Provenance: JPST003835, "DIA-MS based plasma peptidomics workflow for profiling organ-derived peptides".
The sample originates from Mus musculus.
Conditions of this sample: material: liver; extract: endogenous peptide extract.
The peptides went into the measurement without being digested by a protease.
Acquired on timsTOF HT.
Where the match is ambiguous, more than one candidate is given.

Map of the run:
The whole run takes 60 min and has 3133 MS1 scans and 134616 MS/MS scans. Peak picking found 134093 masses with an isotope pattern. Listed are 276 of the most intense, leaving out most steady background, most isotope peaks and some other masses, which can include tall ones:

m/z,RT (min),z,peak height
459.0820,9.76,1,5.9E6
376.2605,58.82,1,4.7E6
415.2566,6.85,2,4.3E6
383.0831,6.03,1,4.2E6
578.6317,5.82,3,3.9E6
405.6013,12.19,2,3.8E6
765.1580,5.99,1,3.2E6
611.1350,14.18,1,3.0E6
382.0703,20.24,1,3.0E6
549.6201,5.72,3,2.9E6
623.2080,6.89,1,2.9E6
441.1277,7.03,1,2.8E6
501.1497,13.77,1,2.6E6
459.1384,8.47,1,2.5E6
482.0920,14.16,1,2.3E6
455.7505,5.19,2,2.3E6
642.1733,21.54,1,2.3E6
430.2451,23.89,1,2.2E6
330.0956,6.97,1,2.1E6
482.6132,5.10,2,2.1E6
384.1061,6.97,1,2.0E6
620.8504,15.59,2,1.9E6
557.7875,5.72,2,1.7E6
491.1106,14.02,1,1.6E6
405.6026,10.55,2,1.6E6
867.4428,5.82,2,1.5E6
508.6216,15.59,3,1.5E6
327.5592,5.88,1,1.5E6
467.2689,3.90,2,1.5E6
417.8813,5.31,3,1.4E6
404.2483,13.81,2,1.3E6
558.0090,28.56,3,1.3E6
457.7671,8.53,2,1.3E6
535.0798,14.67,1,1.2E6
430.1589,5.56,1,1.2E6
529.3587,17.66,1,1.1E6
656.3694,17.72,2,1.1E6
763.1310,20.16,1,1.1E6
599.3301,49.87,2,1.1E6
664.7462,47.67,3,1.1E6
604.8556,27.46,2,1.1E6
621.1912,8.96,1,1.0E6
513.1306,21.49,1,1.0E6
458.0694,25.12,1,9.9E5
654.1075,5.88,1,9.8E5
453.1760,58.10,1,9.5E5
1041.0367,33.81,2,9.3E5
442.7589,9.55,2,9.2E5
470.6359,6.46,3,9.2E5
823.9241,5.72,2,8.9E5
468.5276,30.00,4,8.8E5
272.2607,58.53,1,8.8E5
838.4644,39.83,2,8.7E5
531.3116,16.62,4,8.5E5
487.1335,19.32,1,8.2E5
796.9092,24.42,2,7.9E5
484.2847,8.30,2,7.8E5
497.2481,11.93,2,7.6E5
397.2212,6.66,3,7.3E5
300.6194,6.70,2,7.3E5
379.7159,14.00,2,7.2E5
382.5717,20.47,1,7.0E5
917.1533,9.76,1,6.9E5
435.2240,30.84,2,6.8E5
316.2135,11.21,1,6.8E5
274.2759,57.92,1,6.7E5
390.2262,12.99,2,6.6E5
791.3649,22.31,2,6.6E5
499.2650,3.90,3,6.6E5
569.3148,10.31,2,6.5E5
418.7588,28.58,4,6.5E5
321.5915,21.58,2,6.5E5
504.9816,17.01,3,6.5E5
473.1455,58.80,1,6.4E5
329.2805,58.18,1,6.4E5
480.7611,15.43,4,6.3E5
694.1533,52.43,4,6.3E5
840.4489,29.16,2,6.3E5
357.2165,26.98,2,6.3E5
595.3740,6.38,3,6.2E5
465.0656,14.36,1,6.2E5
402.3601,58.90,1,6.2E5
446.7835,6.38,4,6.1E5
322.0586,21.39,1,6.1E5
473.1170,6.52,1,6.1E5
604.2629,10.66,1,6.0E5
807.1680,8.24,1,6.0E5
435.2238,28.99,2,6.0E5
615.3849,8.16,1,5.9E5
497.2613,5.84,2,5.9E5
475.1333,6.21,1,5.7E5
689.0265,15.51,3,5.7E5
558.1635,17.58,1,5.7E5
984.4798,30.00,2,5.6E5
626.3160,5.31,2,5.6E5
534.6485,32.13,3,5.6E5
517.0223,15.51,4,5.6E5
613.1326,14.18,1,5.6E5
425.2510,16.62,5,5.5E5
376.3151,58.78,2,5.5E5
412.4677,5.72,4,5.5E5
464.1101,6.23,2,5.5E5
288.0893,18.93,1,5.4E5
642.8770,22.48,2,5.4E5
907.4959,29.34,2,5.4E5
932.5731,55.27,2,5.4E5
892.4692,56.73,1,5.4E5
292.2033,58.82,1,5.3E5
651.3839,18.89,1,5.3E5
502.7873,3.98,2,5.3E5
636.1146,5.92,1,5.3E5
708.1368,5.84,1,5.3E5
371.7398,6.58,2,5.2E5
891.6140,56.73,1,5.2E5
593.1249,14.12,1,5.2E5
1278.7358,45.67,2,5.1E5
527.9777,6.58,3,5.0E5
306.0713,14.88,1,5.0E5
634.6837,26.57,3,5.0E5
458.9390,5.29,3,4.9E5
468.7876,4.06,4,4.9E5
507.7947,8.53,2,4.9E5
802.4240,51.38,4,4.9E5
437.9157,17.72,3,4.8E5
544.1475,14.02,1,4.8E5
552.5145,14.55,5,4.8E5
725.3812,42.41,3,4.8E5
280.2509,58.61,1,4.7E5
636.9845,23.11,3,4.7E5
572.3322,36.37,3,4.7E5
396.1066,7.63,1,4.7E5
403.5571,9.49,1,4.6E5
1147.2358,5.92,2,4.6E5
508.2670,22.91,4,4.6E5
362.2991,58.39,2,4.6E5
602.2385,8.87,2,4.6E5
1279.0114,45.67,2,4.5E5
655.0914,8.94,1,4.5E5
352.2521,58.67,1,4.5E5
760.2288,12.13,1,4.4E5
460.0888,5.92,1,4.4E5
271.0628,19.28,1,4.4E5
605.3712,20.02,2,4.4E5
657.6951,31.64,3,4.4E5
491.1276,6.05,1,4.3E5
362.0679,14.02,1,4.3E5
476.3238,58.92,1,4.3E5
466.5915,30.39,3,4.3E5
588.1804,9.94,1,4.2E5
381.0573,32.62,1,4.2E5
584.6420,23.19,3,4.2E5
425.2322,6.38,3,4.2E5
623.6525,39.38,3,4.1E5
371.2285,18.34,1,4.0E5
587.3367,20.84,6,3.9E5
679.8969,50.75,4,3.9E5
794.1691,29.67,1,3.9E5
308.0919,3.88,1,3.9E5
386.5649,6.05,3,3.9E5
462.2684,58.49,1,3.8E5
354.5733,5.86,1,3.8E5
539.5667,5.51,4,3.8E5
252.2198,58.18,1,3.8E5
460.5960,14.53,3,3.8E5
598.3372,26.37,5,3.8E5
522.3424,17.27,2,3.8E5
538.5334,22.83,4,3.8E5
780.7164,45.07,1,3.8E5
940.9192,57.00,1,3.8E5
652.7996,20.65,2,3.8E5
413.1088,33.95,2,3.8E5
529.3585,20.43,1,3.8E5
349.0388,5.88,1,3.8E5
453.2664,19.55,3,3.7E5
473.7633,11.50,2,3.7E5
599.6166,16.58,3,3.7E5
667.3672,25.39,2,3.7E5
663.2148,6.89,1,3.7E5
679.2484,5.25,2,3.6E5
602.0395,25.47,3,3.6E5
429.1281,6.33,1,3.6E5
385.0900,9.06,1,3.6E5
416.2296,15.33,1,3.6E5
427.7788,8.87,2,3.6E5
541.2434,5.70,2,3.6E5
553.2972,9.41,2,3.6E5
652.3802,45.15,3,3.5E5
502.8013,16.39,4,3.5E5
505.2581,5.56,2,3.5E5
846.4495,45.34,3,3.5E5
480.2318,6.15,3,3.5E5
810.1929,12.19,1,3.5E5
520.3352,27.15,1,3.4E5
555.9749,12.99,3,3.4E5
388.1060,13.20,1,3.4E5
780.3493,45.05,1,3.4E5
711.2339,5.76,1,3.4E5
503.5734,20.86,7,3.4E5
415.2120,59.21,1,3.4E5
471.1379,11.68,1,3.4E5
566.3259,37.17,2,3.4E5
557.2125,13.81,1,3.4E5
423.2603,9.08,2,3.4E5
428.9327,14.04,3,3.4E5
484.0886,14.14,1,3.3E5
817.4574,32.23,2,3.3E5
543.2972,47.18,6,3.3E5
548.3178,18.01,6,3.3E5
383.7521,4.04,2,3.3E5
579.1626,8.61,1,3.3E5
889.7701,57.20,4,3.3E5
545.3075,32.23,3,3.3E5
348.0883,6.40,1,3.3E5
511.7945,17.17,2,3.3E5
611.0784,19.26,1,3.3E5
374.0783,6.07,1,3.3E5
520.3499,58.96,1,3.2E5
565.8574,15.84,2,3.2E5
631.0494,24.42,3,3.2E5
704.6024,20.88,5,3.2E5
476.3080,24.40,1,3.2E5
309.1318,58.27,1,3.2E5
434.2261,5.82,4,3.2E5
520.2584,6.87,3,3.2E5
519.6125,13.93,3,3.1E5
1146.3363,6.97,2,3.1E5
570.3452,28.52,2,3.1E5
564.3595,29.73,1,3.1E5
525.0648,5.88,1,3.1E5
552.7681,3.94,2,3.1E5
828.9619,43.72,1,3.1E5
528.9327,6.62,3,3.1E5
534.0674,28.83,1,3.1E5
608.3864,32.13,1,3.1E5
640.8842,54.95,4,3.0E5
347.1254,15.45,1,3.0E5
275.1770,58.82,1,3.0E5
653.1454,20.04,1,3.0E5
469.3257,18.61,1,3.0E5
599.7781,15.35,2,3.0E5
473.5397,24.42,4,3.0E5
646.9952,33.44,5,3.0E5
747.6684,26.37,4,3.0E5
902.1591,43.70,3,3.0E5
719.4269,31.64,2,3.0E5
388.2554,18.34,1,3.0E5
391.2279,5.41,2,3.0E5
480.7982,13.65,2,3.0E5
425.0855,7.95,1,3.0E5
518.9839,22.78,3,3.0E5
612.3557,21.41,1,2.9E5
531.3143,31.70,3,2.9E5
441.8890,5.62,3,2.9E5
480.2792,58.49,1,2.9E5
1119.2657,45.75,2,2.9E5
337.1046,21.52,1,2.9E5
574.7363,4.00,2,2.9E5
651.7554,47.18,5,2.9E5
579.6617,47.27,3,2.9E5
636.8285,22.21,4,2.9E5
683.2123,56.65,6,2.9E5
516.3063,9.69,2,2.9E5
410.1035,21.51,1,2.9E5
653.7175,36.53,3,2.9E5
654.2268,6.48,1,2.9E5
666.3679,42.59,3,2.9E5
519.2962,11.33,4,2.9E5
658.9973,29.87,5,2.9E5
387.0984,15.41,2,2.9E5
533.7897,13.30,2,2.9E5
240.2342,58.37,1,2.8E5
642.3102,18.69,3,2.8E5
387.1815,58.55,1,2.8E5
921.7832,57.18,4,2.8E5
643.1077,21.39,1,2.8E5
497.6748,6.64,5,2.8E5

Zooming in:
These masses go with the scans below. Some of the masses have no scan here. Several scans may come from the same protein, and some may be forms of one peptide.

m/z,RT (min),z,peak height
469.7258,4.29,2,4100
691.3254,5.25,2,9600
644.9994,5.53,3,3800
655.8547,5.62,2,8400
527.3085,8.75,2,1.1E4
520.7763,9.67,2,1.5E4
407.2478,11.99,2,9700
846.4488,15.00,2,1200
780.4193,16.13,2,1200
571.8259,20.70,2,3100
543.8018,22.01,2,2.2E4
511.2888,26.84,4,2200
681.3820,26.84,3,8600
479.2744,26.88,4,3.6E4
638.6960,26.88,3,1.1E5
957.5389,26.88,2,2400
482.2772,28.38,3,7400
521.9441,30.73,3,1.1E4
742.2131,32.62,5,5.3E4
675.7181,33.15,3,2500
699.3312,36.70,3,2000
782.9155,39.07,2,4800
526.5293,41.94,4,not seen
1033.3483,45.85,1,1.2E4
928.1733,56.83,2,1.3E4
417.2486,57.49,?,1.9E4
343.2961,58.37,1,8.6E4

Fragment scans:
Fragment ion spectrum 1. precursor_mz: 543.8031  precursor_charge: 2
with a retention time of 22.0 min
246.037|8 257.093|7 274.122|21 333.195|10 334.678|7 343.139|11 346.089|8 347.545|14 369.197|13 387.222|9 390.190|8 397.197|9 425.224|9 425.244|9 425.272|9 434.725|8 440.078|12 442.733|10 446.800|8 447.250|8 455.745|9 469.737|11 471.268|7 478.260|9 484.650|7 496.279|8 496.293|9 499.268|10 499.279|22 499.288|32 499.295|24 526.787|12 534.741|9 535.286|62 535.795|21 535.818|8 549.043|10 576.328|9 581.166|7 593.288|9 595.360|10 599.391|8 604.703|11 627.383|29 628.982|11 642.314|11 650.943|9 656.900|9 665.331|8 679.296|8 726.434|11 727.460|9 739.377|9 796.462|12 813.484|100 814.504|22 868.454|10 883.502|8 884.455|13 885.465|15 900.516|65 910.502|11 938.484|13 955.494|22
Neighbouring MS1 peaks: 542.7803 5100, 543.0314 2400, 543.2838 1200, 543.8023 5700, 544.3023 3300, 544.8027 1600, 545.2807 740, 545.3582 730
Call: WSSVKPAQAL
Match probability: 99%
Peak labels:
499.288 y5
627.383 y6
813.484 y8
900.516 y9
274.122 b2
884.455 b8
442.733 b8++
955.494 b9
478.260 b9++
796.462 y8-NH3
883.502 y9-NH3
343.139 b3-H2O
334.678 b6-NH3++
739.377 b7-NH3
938.484 b9-NH3
469.737 b9-NH3++
535.286 precursor-NH3++

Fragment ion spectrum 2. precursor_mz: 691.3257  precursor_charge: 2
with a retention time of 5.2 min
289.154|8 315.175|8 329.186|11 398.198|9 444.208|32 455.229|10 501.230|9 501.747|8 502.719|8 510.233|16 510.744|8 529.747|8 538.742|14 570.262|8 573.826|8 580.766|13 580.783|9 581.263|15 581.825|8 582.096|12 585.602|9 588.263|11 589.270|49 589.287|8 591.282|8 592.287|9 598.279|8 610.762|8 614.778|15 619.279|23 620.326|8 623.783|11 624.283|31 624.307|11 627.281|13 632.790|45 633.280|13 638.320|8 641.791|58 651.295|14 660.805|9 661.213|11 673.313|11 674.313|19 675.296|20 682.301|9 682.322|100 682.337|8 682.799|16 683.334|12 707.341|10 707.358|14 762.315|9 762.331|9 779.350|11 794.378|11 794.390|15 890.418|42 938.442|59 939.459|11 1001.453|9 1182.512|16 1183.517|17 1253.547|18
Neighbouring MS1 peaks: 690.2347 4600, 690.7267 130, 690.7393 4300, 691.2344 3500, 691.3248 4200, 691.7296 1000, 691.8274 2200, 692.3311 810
Call: KAEDGSSSKEGTSV
Match probability: 99%
Peak labels:
620.326 y6
707.358 y7
794.390 y8
938.442 y10
1182.512 y12
1253.547 y13
627.281 y13++
329.186 b3
444.208 b4
501.230 b5
588.263 b6
675.296 b7
762.331 b8
890.418 b9
510.233 b10++
538.742 b11++
589.270 b12++
632.790 b13++
1001.453 b10-H2O
529.747 b11-H2O++
580.766 b12-NH3++
623.783 b13-H2O++
624.283 b13-NH3++
682.322 precursor-H2O++
581.263 b12-NH3++ iso1
1183.517 y12 iso1

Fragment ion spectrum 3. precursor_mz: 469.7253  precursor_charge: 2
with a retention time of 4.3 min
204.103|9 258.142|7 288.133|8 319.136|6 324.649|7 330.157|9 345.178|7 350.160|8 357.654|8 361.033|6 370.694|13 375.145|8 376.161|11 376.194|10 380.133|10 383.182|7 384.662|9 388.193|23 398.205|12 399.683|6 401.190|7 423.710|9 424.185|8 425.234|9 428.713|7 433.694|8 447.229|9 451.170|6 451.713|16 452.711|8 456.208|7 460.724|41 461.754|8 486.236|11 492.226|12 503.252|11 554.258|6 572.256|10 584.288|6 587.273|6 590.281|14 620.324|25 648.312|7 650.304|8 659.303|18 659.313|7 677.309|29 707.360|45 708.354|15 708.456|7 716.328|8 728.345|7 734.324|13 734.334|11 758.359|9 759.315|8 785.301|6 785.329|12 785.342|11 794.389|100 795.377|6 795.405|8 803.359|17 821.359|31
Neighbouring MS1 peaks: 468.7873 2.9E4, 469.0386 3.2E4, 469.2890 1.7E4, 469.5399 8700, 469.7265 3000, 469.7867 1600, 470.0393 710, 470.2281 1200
Compared with scan 2, the neutral mass is about 443.20 Da lighter. The peaks in common include scan 2's y6, y7 and y8.
Call: GSSSKEGTSV
Match probability: 95%
Peak labels:
492.226 y5
620.324 y6
707.360 y7
794.389 y8
734.334 b8
821.359 b9
345.178 y4-H2O
716.328 b8-H2O
803.359 b9-H2O
460.724 precursor-H2O++

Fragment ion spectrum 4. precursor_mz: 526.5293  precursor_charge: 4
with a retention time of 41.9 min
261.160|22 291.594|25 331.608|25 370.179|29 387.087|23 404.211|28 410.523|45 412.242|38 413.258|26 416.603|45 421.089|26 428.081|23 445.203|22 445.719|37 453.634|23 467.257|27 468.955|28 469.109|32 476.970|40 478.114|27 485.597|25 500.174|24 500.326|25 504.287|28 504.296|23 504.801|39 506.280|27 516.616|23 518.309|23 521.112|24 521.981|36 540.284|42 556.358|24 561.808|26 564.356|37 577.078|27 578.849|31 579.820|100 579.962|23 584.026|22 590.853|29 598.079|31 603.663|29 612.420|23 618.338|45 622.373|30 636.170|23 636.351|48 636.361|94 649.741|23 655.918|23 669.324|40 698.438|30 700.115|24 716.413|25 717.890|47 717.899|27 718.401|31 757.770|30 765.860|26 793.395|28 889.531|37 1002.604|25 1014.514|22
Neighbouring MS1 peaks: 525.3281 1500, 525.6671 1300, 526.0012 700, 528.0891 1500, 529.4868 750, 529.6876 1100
Call: PQGSLGEYLFERLTLKHD
Match probability: 90%
Peak labels:
506.280 y8++
579.820 y9++
636.361 y10++
717.890 y11++
370.179 b4
540.284 b6
669.324 b7

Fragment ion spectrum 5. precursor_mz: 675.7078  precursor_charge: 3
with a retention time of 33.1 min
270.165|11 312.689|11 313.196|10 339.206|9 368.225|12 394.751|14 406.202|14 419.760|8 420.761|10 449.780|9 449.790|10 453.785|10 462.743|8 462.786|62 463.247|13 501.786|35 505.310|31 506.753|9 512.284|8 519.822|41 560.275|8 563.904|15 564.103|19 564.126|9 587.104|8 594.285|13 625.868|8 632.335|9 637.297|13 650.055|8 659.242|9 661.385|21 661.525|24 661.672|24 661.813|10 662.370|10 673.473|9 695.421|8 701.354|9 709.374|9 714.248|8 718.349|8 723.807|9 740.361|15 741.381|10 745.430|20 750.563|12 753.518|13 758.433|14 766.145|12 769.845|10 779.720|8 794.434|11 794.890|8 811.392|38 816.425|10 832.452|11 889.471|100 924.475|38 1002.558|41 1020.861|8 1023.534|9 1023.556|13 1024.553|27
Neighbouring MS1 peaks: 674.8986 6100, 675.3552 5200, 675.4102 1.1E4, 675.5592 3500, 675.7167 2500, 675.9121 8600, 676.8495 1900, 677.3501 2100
Call: (pyro)-QEAKTQAALVLGSLEARKE
Match probability: 90%
Peak labels:
632.335 y5
745.430 y6
832.452 y7
889.471 y8
1002.558 y9
501.786 y9++
740.361 b7
811.392 b8
406.202 b8++
924.475 b9
462.743 b9++
1023.556 b10
512.284 b10++

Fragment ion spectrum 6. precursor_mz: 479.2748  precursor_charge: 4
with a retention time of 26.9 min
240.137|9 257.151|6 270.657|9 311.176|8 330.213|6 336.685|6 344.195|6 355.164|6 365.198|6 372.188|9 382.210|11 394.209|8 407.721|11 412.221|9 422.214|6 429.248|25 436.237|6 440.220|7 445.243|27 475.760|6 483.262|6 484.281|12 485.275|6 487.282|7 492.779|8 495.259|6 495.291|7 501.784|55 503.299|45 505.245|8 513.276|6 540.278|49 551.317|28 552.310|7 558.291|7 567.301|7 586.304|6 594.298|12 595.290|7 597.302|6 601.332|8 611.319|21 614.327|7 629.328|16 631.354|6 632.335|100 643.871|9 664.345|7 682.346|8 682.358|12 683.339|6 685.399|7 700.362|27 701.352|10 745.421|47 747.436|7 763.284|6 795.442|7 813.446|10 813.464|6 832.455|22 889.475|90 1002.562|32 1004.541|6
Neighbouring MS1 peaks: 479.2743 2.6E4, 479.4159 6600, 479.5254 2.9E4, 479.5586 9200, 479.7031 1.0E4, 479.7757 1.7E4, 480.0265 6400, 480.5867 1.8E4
Relative to scan 5, this peptide measures about 111.03 Da lighter. The peaks in common include scan 5's y5, y6, y7, y8, y9 and y9++. Moved by the same mass: that scan's b7 to 629.328 (b6 here), b8 to 700.362 (b7 here), b9 to 813.446 (b8 here).
Call: EAKTQAALVLGSLEARKE
Match probability: 99%
Peak labels:
503.299 y4
632.335 y5
745.421 y6
832.455 y7
889.475 y8
445.243 y8++
1002.562 y9
501.784 y9++
551.317 y10++
558.291 b5
629.328 b6
700.362 b7
813.446 b8
614.327 y5-H2O
407.721 y7-H2O++
436.237 y8-H2O++
492.779 y9-H2O++
311.176 b3-H2O
412.221 b4-H2O
540.278 b5-H2O
611.319 b6-H2O
682.346 b7-H2O
683.339 b7-NH3
795.442 b8-H2O
601.332 a6
372.188 int. TQAA
429.248 int. AKTQ

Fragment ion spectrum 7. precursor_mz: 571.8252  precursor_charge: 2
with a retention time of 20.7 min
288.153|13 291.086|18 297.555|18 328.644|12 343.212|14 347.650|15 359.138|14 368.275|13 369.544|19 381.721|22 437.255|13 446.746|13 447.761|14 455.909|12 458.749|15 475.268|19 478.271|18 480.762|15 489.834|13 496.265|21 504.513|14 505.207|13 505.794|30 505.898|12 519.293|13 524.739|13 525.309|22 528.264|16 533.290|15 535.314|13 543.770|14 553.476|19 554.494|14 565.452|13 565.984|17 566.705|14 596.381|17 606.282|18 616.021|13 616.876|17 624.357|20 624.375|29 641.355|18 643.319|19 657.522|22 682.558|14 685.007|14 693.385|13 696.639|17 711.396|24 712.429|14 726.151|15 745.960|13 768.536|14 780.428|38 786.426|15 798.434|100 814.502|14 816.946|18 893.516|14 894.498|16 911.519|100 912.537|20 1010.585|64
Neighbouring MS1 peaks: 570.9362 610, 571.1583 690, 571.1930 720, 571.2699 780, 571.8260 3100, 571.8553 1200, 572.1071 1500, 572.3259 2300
Call: KVEPAVSSIVN
Match probability: 99%
Peak labels:
786.426 y8
525.309 b5
624.375 b6
711.396 b7
798.434 b8
911.519 b9
1010.585 b10
505.794 b10++
693.385 b7-H2O
780.428 b8-H2O
893.516 b9-H2O
894.498 b9-NH3
288.153 int. SSI

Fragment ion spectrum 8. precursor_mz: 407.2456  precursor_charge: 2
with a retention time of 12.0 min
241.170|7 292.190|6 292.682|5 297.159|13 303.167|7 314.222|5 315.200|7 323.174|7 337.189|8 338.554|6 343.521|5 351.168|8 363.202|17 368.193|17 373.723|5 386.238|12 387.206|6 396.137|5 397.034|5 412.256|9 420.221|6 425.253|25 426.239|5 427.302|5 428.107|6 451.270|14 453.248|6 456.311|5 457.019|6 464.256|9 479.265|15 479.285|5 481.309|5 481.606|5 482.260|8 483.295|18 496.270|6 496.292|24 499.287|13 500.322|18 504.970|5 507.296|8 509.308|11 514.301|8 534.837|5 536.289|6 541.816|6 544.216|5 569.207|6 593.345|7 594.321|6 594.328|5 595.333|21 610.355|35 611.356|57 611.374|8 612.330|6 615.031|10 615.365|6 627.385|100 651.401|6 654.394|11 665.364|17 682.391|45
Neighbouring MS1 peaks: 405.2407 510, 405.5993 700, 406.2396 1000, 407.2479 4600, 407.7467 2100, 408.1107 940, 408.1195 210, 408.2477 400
Relative to scan 1, the neutral mass is about 273.11 Da lighter. Shared peaks include that scan's y5 and y6. Moved by the same mass: that scan's b9 to 682.391 (b7 here).
Call: SVKPAQAL
Match probability: 99%
Peak labels:
499.287 y5
627.385 y6
315.200 b3
412.256 b4
483.295 b5
611.356 b6
682.391 b7
482.260 y5-NH3
610.355 y6-NH3
593.345 b6-H2O
594.328 b6-NH3
665.364 b7-NH3
654.394 a7
297.159 int. PAQ
368.193 int. PAQA
425.253 int. KPAQ

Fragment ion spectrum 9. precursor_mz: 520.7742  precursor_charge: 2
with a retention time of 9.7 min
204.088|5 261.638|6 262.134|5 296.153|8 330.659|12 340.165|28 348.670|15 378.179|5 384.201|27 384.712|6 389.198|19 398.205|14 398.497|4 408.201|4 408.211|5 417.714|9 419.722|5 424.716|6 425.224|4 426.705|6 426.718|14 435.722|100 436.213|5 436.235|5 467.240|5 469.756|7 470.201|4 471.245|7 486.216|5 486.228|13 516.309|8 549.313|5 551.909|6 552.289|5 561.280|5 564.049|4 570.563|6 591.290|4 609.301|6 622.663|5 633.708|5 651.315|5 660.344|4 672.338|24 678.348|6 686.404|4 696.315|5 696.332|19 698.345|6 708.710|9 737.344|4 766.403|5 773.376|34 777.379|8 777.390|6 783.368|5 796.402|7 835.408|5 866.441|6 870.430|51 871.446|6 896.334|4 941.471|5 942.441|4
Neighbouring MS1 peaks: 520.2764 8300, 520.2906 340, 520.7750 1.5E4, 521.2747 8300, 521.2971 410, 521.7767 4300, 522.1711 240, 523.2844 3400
Call: VAPTSVHSSVG
Match probability: 99%
Peak labels:
486.228 y5
672.338 y7
773.376 y8
870.430 y9
435.722 y9++
941.471 y10
471.245 y10++
866.441 b9
426.718 y9-H2O++
424.716 b9-H2O++
609.301 int. PTSVHS

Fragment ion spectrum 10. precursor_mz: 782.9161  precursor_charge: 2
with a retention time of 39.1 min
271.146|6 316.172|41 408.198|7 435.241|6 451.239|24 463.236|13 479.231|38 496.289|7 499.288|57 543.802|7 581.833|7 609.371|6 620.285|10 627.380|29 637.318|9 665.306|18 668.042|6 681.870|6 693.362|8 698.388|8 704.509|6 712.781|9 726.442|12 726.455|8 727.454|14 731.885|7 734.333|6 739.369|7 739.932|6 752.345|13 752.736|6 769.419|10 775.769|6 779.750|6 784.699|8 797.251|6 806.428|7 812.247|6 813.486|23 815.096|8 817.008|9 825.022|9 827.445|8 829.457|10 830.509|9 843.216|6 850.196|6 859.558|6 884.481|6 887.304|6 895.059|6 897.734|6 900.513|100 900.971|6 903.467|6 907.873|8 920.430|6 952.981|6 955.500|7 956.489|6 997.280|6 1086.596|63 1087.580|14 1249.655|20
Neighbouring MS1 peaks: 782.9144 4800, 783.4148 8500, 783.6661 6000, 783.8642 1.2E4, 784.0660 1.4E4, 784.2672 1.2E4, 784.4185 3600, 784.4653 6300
Compared with scan 1, this peptide measures about 478.23 Da heavier. Recurring here: that scan's y5, y6, y8 and y9. Shifted by that mass: scan 1's b2 to 752.345 (b6 here).
Call: AMLYWSSVKPAQAL
Match probability: 99%
Peak labels:
499.288 y5
627.380 y6
726.455 y7
813.486 y8
900.513 y9
1086.596 y10
543.802 y10++
1249.655 y11
681.870 y12++
316.172 b3
479.231 b4
665.306 b5
752.345 b6
734.333 b6-H2O
920.430 b8-H2O
451.239 a4
637.318 a5
408.198 int. MLY
463.236 int. LYW

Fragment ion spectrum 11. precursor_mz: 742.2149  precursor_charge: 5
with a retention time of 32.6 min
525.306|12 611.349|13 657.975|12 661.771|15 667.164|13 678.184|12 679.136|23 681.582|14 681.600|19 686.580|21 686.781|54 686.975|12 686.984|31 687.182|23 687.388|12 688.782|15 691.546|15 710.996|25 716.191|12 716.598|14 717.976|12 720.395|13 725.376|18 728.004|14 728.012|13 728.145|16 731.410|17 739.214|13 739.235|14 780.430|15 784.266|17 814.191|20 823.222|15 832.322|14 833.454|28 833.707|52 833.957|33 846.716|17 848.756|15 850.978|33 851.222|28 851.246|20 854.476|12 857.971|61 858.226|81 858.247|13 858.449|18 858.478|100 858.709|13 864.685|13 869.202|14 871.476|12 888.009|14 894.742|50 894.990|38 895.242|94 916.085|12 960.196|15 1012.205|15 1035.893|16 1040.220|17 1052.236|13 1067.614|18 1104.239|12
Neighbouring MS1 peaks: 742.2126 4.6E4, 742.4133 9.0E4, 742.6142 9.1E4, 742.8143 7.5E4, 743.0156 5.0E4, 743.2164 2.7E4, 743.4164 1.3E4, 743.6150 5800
Call: unidentified

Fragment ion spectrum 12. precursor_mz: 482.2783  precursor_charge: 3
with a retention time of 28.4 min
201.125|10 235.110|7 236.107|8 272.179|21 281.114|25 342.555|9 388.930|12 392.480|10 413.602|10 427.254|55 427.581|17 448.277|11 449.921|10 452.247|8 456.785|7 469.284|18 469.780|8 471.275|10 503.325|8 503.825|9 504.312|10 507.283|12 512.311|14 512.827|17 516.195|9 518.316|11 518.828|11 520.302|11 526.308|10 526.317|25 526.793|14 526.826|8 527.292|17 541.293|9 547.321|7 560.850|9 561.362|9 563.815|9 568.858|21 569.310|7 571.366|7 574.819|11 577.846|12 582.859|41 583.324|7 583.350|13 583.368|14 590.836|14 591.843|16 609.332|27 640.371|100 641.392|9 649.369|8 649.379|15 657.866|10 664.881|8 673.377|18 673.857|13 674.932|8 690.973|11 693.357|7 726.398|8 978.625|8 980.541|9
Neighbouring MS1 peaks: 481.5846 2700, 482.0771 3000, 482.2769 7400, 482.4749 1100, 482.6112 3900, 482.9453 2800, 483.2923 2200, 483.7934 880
Call: VKHMKKWILDF
Match probability: 99%
Peak labels:
281.114 y2
507.283 y4
693.357 y5
609.332 y9++
673.377 y10++
469.780 b7++
526.317 b8++
582.859 b9++
640.371 b10++

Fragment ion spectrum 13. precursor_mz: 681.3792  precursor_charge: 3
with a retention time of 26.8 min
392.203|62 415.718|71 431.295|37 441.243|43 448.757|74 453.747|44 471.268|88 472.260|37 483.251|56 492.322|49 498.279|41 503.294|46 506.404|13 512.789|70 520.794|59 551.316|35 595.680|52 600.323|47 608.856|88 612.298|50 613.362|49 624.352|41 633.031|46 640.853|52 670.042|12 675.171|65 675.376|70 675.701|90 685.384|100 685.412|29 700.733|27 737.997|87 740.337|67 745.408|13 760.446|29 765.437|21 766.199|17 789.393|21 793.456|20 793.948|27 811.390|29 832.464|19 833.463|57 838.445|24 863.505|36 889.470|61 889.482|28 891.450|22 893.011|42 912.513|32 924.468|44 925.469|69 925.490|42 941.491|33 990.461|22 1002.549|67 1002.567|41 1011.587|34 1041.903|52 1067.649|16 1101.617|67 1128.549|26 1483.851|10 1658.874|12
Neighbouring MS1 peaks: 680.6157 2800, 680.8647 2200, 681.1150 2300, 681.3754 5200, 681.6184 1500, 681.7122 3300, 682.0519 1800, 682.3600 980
Relative to scan 5, this peptide measures about 17.01 Da heavier. Shared peaks include that scan's y7, y8 and y9. Shifted by that mass, divided by the ion's charge: scan 5's b9 to 941.491, b10++ to 520.794.
Call: QEAKTQAALVLGSLEARKE
Match probability: 90%
Peak labels:
503.294 y4
745.408 y6
832.464 y7
889.470 y8
1002.549 y9
1101.617 y10
551.316 y10++
793.456 y15++
893.011 y17++
595.680 y17+++
941.491 b9
520.794 b10++
811.390 b8-NH3
924.468 b9-NH3
640.853 b13-NH3++
675.376 precursor-H2O+++
675.701 precursor-NH3+++

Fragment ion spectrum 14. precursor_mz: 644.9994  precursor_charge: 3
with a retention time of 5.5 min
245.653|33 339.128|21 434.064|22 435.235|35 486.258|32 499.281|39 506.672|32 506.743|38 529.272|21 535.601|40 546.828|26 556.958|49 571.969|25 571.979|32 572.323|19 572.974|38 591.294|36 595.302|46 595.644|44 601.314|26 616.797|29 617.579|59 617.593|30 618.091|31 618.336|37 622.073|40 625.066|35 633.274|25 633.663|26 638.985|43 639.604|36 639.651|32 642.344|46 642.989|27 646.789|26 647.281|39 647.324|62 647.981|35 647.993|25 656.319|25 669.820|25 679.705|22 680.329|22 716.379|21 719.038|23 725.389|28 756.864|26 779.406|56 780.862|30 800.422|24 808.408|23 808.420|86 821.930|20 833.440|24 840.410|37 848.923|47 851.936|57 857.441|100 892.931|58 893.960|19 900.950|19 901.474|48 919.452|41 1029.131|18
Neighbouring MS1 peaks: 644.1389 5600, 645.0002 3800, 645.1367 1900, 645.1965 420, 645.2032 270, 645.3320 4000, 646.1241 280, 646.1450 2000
Call: RKTDTVANQGTKQEGVSN
Match probability: 90%
Peak labels:
633.274 y6
919.452 y9
616.797 y12++
779.406 b14++
857.441 b16++
900.950 b17++
435.235 b8-NH3++
642.344 b12-NH3++
848.923 b16-NH3++
638.985 precursor-H2O+++

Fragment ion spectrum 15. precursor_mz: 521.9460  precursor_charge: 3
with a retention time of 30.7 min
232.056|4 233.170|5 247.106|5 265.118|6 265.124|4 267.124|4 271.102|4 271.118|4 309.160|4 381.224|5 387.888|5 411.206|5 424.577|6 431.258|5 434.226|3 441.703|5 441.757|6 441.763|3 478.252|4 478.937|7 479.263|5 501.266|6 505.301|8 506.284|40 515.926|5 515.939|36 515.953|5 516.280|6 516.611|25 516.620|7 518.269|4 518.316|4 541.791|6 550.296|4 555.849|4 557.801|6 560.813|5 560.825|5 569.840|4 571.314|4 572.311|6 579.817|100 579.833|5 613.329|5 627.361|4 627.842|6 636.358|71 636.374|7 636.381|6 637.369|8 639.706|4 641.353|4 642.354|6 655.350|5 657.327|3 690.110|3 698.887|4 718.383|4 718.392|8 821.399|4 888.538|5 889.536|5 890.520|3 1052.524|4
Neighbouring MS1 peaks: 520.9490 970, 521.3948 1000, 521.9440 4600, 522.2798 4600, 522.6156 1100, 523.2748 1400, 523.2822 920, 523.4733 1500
Compared with scan 4, this peptide measures about 539.27 Da lighter. Recurring here: scan 4's y8++, y9++ and y10++.
Call: EYLFERLTLKHD
Match probability: 99%
Peak labels:
271.102 y2
613.329 y5
441.763 y7++
506.284 y8++
579.817 y9++
636.358 y10++
424.577 y10+++
1052.524 b8
571.314 y9-NH3++
627.361 y10-H2O++
627.842 y10-NH3++
821.399 b6-NH3
518.269 b8-NH3++
265.118 a2
515.939 precursor-H2O+++

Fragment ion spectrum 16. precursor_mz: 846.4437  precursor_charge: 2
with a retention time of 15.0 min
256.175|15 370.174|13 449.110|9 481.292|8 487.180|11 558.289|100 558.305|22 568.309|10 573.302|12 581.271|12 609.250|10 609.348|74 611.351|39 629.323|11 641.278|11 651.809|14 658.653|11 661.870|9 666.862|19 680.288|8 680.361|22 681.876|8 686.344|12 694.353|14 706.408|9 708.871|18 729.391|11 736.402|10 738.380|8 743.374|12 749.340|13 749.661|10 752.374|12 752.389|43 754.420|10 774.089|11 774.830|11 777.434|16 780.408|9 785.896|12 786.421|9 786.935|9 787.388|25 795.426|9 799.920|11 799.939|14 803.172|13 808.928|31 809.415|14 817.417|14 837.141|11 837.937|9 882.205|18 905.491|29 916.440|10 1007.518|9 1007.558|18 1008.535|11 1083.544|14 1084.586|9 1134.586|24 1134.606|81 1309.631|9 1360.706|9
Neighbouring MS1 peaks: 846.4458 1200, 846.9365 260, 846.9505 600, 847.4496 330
Call: RVAGPQPAQTGAPQGSLG
Match probability: 99%
Peak labels:
558.289 y6
629.323 y7
686.344 y8
787.388 y9
1083.544 y12
256.175 b2
481.292 b5
609.348 b6
706.408 b7
777.434 b8
905.491 b9
1134.606 b12
680.361 b14++
708.871 b15++
752.389 b16++
808.928 b17++
743.374 b16-H2O++
799.920 b17-H2O++
837.937 precursor-NH3++
370.174 int. PQGS

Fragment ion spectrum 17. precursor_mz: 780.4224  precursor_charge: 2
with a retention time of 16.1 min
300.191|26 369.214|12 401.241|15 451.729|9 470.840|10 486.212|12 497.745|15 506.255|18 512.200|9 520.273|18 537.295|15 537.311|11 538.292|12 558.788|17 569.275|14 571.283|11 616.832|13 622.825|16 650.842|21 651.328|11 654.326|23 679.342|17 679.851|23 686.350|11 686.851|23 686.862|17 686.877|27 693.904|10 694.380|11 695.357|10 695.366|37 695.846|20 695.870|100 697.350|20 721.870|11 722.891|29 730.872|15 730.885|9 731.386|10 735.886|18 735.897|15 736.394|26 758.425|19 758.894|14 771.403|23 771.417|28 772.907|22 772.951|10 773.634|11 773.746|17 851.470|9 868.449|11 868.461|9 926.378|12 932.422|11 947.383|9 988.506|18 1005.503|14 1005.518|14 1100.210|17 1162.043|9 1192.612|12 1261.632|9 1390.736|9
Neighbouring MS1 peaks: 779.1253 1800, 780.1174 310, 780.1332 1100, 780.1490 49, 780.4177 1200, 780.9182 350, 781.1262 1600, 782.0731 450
Call: VAPTSVHSSVGHTPIA
Match probability: 90%
Peak labels:
300.191 y3
401.241 y4
538.292 y5
694.380 y7
868.449 y9
1005.518 y10
695.357 y14++
730.872 y15++
369.214 b4
679.342 b14++
735.886 b15++
686.350 y14-H2O++
721.870 y15-H2O++
537.295 b6-H2O
571.283 b12-H2O++
771.403 precursor-H2O++
736.394 b15++ iso1

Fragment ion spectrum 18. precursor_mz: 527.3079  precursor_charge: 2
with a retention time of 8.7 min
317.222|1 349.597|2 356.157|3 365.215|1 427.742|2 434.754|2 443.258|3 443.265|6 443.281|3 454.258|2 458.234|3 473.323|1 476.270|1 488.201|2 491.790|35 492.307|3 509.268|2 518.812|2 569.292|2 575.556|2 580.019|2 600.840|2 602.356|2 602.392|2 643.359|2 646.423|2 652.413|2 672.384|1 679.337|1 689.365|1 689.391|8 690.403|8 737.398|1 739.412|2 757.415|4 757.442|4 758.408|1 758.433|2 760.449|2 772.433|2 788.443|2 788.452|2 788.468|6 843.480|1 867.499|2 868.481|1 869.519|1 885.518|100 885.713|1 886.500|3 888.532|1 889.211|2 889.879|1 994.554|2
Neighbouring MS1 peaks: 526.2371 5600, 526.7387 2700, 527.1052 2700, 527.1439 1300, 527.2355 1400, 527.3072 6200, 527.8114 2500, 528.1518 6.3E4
Call: APPVSERGLK
Match probability: 99%
Peak labels:
317.222 y3
473.323 y4
602.356 y5
689.391 y6
788.468 y7
885.518 y8
443.258 y8++
491.790 y9++
365.215 b4
737.398 b7
454.258 b9++
867.499 y8-H2O
868.481 y8-NH3
434.754 y8-NH3++

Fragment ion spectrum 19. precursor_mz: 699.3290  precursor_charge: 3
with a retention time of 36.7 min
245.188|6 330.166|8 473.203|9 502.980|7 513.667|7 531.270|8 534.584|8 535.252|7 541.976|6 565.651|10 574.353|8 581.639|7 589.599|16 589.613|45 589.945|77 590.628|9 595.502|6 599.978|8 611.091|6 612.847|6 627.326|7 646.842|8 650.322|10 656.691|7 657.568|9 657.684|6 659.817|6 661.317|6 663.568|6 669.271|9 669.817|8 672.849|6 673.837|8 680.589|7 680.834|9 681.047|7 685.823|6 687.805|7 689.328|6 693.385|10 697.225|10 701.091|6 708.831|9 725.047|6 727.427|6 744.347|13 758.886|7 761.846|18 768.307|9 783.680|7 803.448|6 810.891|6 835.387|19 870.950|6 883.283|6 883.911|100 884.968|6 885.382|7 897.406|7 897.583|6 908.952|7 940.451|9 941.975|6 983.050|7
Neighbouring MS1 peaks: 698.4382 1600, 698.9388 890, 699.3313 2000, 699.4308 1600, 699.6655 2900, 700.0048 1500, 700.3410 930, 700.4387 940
Call: ESLPFGQDSFKDSQHLNF
Match probability: 60%
Could also be: something else [40%]
Peak labels:
761.846 y13++
835.387 y14++
883.911 y15++
589.613 y15+++
940.451 y16++
330.166 b3
589.945 y15+++ iso1

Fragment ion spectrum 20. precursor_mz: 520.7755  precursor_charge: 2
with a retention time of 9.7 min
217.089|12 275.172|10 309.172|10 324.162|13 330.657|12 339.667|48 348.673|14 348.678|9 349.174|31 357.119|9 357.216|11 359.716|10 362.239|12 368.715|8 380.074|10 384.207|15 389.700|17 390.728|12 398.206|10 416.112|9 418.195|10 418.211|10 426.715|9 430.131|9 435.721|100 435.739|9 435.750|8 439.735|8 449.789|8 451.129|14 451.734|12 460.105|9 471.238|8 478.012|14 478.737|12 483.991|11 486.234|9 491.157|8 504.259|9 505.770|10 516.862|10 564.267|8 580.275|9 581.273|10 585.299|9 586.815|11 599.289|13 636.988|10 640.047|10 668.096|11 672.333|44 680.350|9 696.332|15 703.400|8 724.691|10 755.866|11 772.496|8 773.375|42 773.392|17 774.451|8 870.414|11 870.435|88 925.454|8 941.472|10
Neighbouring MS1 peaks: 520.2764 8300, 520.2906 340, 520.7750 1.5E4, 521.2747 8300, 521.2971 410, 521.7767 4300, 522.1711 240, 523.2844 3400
The same precursor as scan 9 and at about the same time. Shared peaks include scan 9's y5, y7, y8, y9, y9++, y10 and y10++.
Call: VAPTSVHSSVG
Match probability: 99%
Peak labels:
349.174 y4
486.234 y5
585.299 y6
672.333 y7
773.375 y8
870.435 y9
435.721 y9++
941.472 y10
471.238 y10++
426.715 y9-H2O++

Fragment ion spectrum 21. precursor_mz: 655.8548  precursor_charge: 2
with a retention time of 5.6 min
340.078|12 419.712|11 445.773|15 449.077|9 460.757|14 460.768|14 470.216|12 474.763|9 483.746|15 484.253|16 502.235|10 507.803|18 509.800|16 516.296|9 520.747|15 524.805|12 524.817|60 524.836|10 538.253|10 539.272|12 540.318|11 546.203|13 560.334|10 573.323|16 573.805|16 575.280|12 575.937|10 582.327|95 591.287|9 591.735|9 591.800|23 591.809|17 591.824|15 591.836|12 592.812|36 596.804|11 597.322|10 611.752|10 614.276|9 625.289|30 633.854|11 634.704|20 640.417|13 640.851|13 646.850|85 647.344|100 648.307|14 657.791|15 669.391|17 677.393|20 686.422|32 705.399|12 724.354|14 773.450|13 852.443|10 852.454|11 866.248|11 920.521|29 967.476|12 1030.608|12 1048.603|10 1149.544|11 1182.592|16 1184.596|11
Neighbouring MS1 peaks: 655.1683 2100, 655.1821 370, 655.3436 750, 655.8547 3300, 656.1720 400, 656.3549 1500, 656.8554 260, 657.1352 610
Call: KSKDKVSFKDE
Match probability: 99%
Peak labels:
538.253 y4
625.289 y5
724.354 y6
852.443 y7
967.476 y8
1182.592 y10
591.800 y10++
686.422 b6
773.450 b7
920.521 b8
460.768 b8++
1048.603 b9
524.817 b9++
582.327 b10++
669.391 b6-NH3
1030.608 b9-H2O
516.296 b9-NH3++
573.323 b10-H2O++
573.805 b10-NH3++
646.850 precursor-H2O++
647.344 precursor-NH3++

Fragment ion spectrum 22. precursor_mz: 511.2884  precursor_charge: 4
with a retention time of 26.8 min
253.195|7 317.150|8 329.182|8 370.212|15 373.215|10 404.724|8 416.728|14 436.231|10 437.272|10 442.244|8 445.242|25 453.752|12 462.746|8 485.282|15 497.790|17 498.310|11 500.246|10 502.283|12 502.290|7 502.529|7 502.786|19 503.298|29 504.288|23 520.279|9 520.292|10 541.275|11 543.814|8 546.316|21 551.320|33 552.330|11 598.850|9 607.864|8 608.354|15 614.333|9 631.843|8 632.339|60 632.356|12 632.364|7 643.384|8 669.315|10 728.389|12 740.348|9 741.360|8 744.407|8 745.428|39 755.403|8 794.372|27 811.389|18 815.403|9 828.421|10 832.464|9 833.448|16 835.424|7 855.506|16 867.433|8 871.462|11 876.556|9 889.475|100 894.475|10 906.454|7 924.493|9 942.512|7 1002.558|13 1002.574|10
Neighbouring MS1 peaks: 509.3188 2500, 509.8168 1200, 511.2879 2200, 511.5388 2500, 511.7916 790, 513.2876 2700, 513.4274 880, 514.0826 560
The same neutral mass as scan 13, in a different charge state and at about the same time. Recurring here: that scan's y4, y7, y8, y9 and y10++.
Call: QEAKTQAALVLGSLEARKE
Match probability: 99%
Peak labels:
503.298 y4
632.339 y5
745.428 y6
373.215 y6++
832.464 y7
416.728 y7++
889.475 y8
445.242 y8++
1002.558 y9
551.320 y10++
607.864 y11++
643.384 y12++
828.421 b8
632.364 b18+++
485.282 y4-H2O
614.333 y5-H2O
728.389 y6-NH3
871.462 y8-H2O
436.231 y8-H2O++
598.850 y11-H2O++
669.315 b6-NH3
740.348 b7-NH3
811.389 b8-NH3
924.493 b9-NH3
462.746 b9-NH3++
329.182 int. EAK

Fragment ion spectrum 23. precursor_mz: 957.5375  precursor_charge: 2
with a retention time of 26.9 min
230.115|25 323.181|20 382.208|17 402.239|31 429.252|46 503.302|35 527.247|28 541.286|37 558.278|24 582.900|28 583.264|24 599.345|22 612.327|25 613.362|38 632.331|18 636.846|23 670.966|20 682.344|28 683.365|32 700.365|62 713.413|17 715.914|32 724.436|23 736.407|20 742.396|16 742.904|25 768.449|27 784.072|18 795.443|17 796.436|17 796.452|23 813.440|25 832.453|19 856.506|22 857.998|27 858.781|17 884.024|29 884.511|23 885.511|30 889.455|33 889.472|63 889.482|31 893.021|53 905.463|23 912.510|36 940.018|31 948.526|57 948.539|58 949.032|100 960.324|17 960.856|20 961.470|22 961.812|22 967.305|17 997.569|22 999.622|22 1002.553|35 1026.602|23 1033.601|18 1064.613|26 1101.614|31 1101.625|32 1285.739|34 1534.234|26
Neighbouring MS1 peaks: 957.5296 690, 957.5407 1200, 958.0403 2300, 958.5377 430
The same neutral mass as scan 6, at another charge and at about the same time. The peaks in common include that scan's b5, b7, b8, y4, y5, y7, y8 and y9.
Call: EAKTQAALVLGSLEARKE
Match probability: 99%
Peak labels:
503.302 y4
632.331 y5
832.453 y7
889.472 y8
1002.553 y9
1101.625 y10
1285.739 y12
893.021 y17++
558.278 b5
700.365 b7
813.440 b8
912.510 b9
884.024 b17++
599.345 y11-NH3++
884.511 y17-NH3++
682.344 b7-H2O
795.443 b8-H2O
796.436 b8-NH3
1064.613 b11-H2O
948.526 precursor-H2O++
949.032 precursor-NH3++
230.115 int. TQ

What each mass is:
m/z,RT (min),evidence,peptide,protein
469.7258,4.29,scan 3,GSSSKEGTSV,Rrbp1
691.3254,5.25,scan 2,KAEDGSSSKEGTSV,Rrbp1
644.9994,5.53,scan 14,RKTDTVANQGTKQEGVSN,Rrbp1
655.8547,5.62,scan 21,KSKDKVSFKDE,Stxbp3
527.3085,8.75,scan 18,APPVSERGLK,Stxbp3
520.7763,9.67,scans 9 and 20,VAPTSVHSSVG,Rrbp1
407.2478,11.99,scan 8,SVKPAQAL,Rdh7
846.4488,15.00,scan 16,RVAGPQPAQTGAPQGSLG,Ftl1
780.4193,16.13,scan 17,VAPTSVHSSVGHTPIA,Rrbp1
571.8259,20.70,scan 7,KVEPAVSSIVN,Rrbp1
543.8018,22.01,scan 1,WSSVKPAQAL,Rdh7
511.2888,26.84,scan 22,QEAKTQAALVLGSLEARKE,Ftcd
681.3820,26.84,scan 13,QEAKTQAALVLGSLEARKE,Ftcd
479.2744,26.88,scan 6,EAKTQAALVLGSLEARKE,Ftcd
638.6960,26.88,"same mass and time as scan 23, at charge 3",EAKTQAALVLGSLEARKE,Ftcd
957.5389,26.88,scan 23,EAKTQAALVLGSLEARKE,Ftcd
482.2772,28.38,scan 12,VKHMKKWILDF,Prcp
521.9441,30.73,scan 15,EYLFERLTLKHD,Ftl1
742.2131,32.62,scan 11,not assigned,-
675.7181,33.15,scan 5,(pyro)-QEAKTQAALVLGSLEARKE,Ftcd
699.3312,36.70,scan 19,ESLPFGQDSFKDSQHLNF (uncertain),"Prcp, if the peptide is right"
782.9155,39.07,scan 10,AMLYWSSVKPAQAL,Rdh7
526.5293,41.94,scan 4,PQGSLGEYLFERLTLKHD,Ftl1
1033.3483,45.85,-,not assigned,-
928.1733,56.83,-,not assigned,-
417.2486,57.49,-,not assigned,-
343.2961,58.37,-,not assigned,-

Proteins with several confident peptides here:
- Scans 1, 8 and 10: 3 peptides of Retinol dehydrogenase 7 (Rdh7, O88451). These scans cover residues 303-316 of its 316 residues.
- Scans 2, 3, 7, 9, 14, 17 and 20: 6 peptides of Ribosome-binding protein 1 (Rrbp1, Q99PL5). These scans cover residues 107-122, 148-158, 741-758 and 1592-1605 of its 1605 residues.
- Scans 4, 15 and 16: 3 peptides of Ferritin light chain 1 (Ftl1, P29391). These scans cover residues 154-183 of its 183 residues.
- Scans 5, 6, 13, 22 and 23: 2 peptides of Formimidoyltransferase-cyclodeaminase (Ftcd, Q91XD4). These scans cover residues 523-541 of its 541 residues.
- Scans 18 and 21: 2 peptides of Syntaxin-binding protein 3 (Stxbp3, Q60770). These scans cover residues 2-11 and 582-592 of its 592 residues.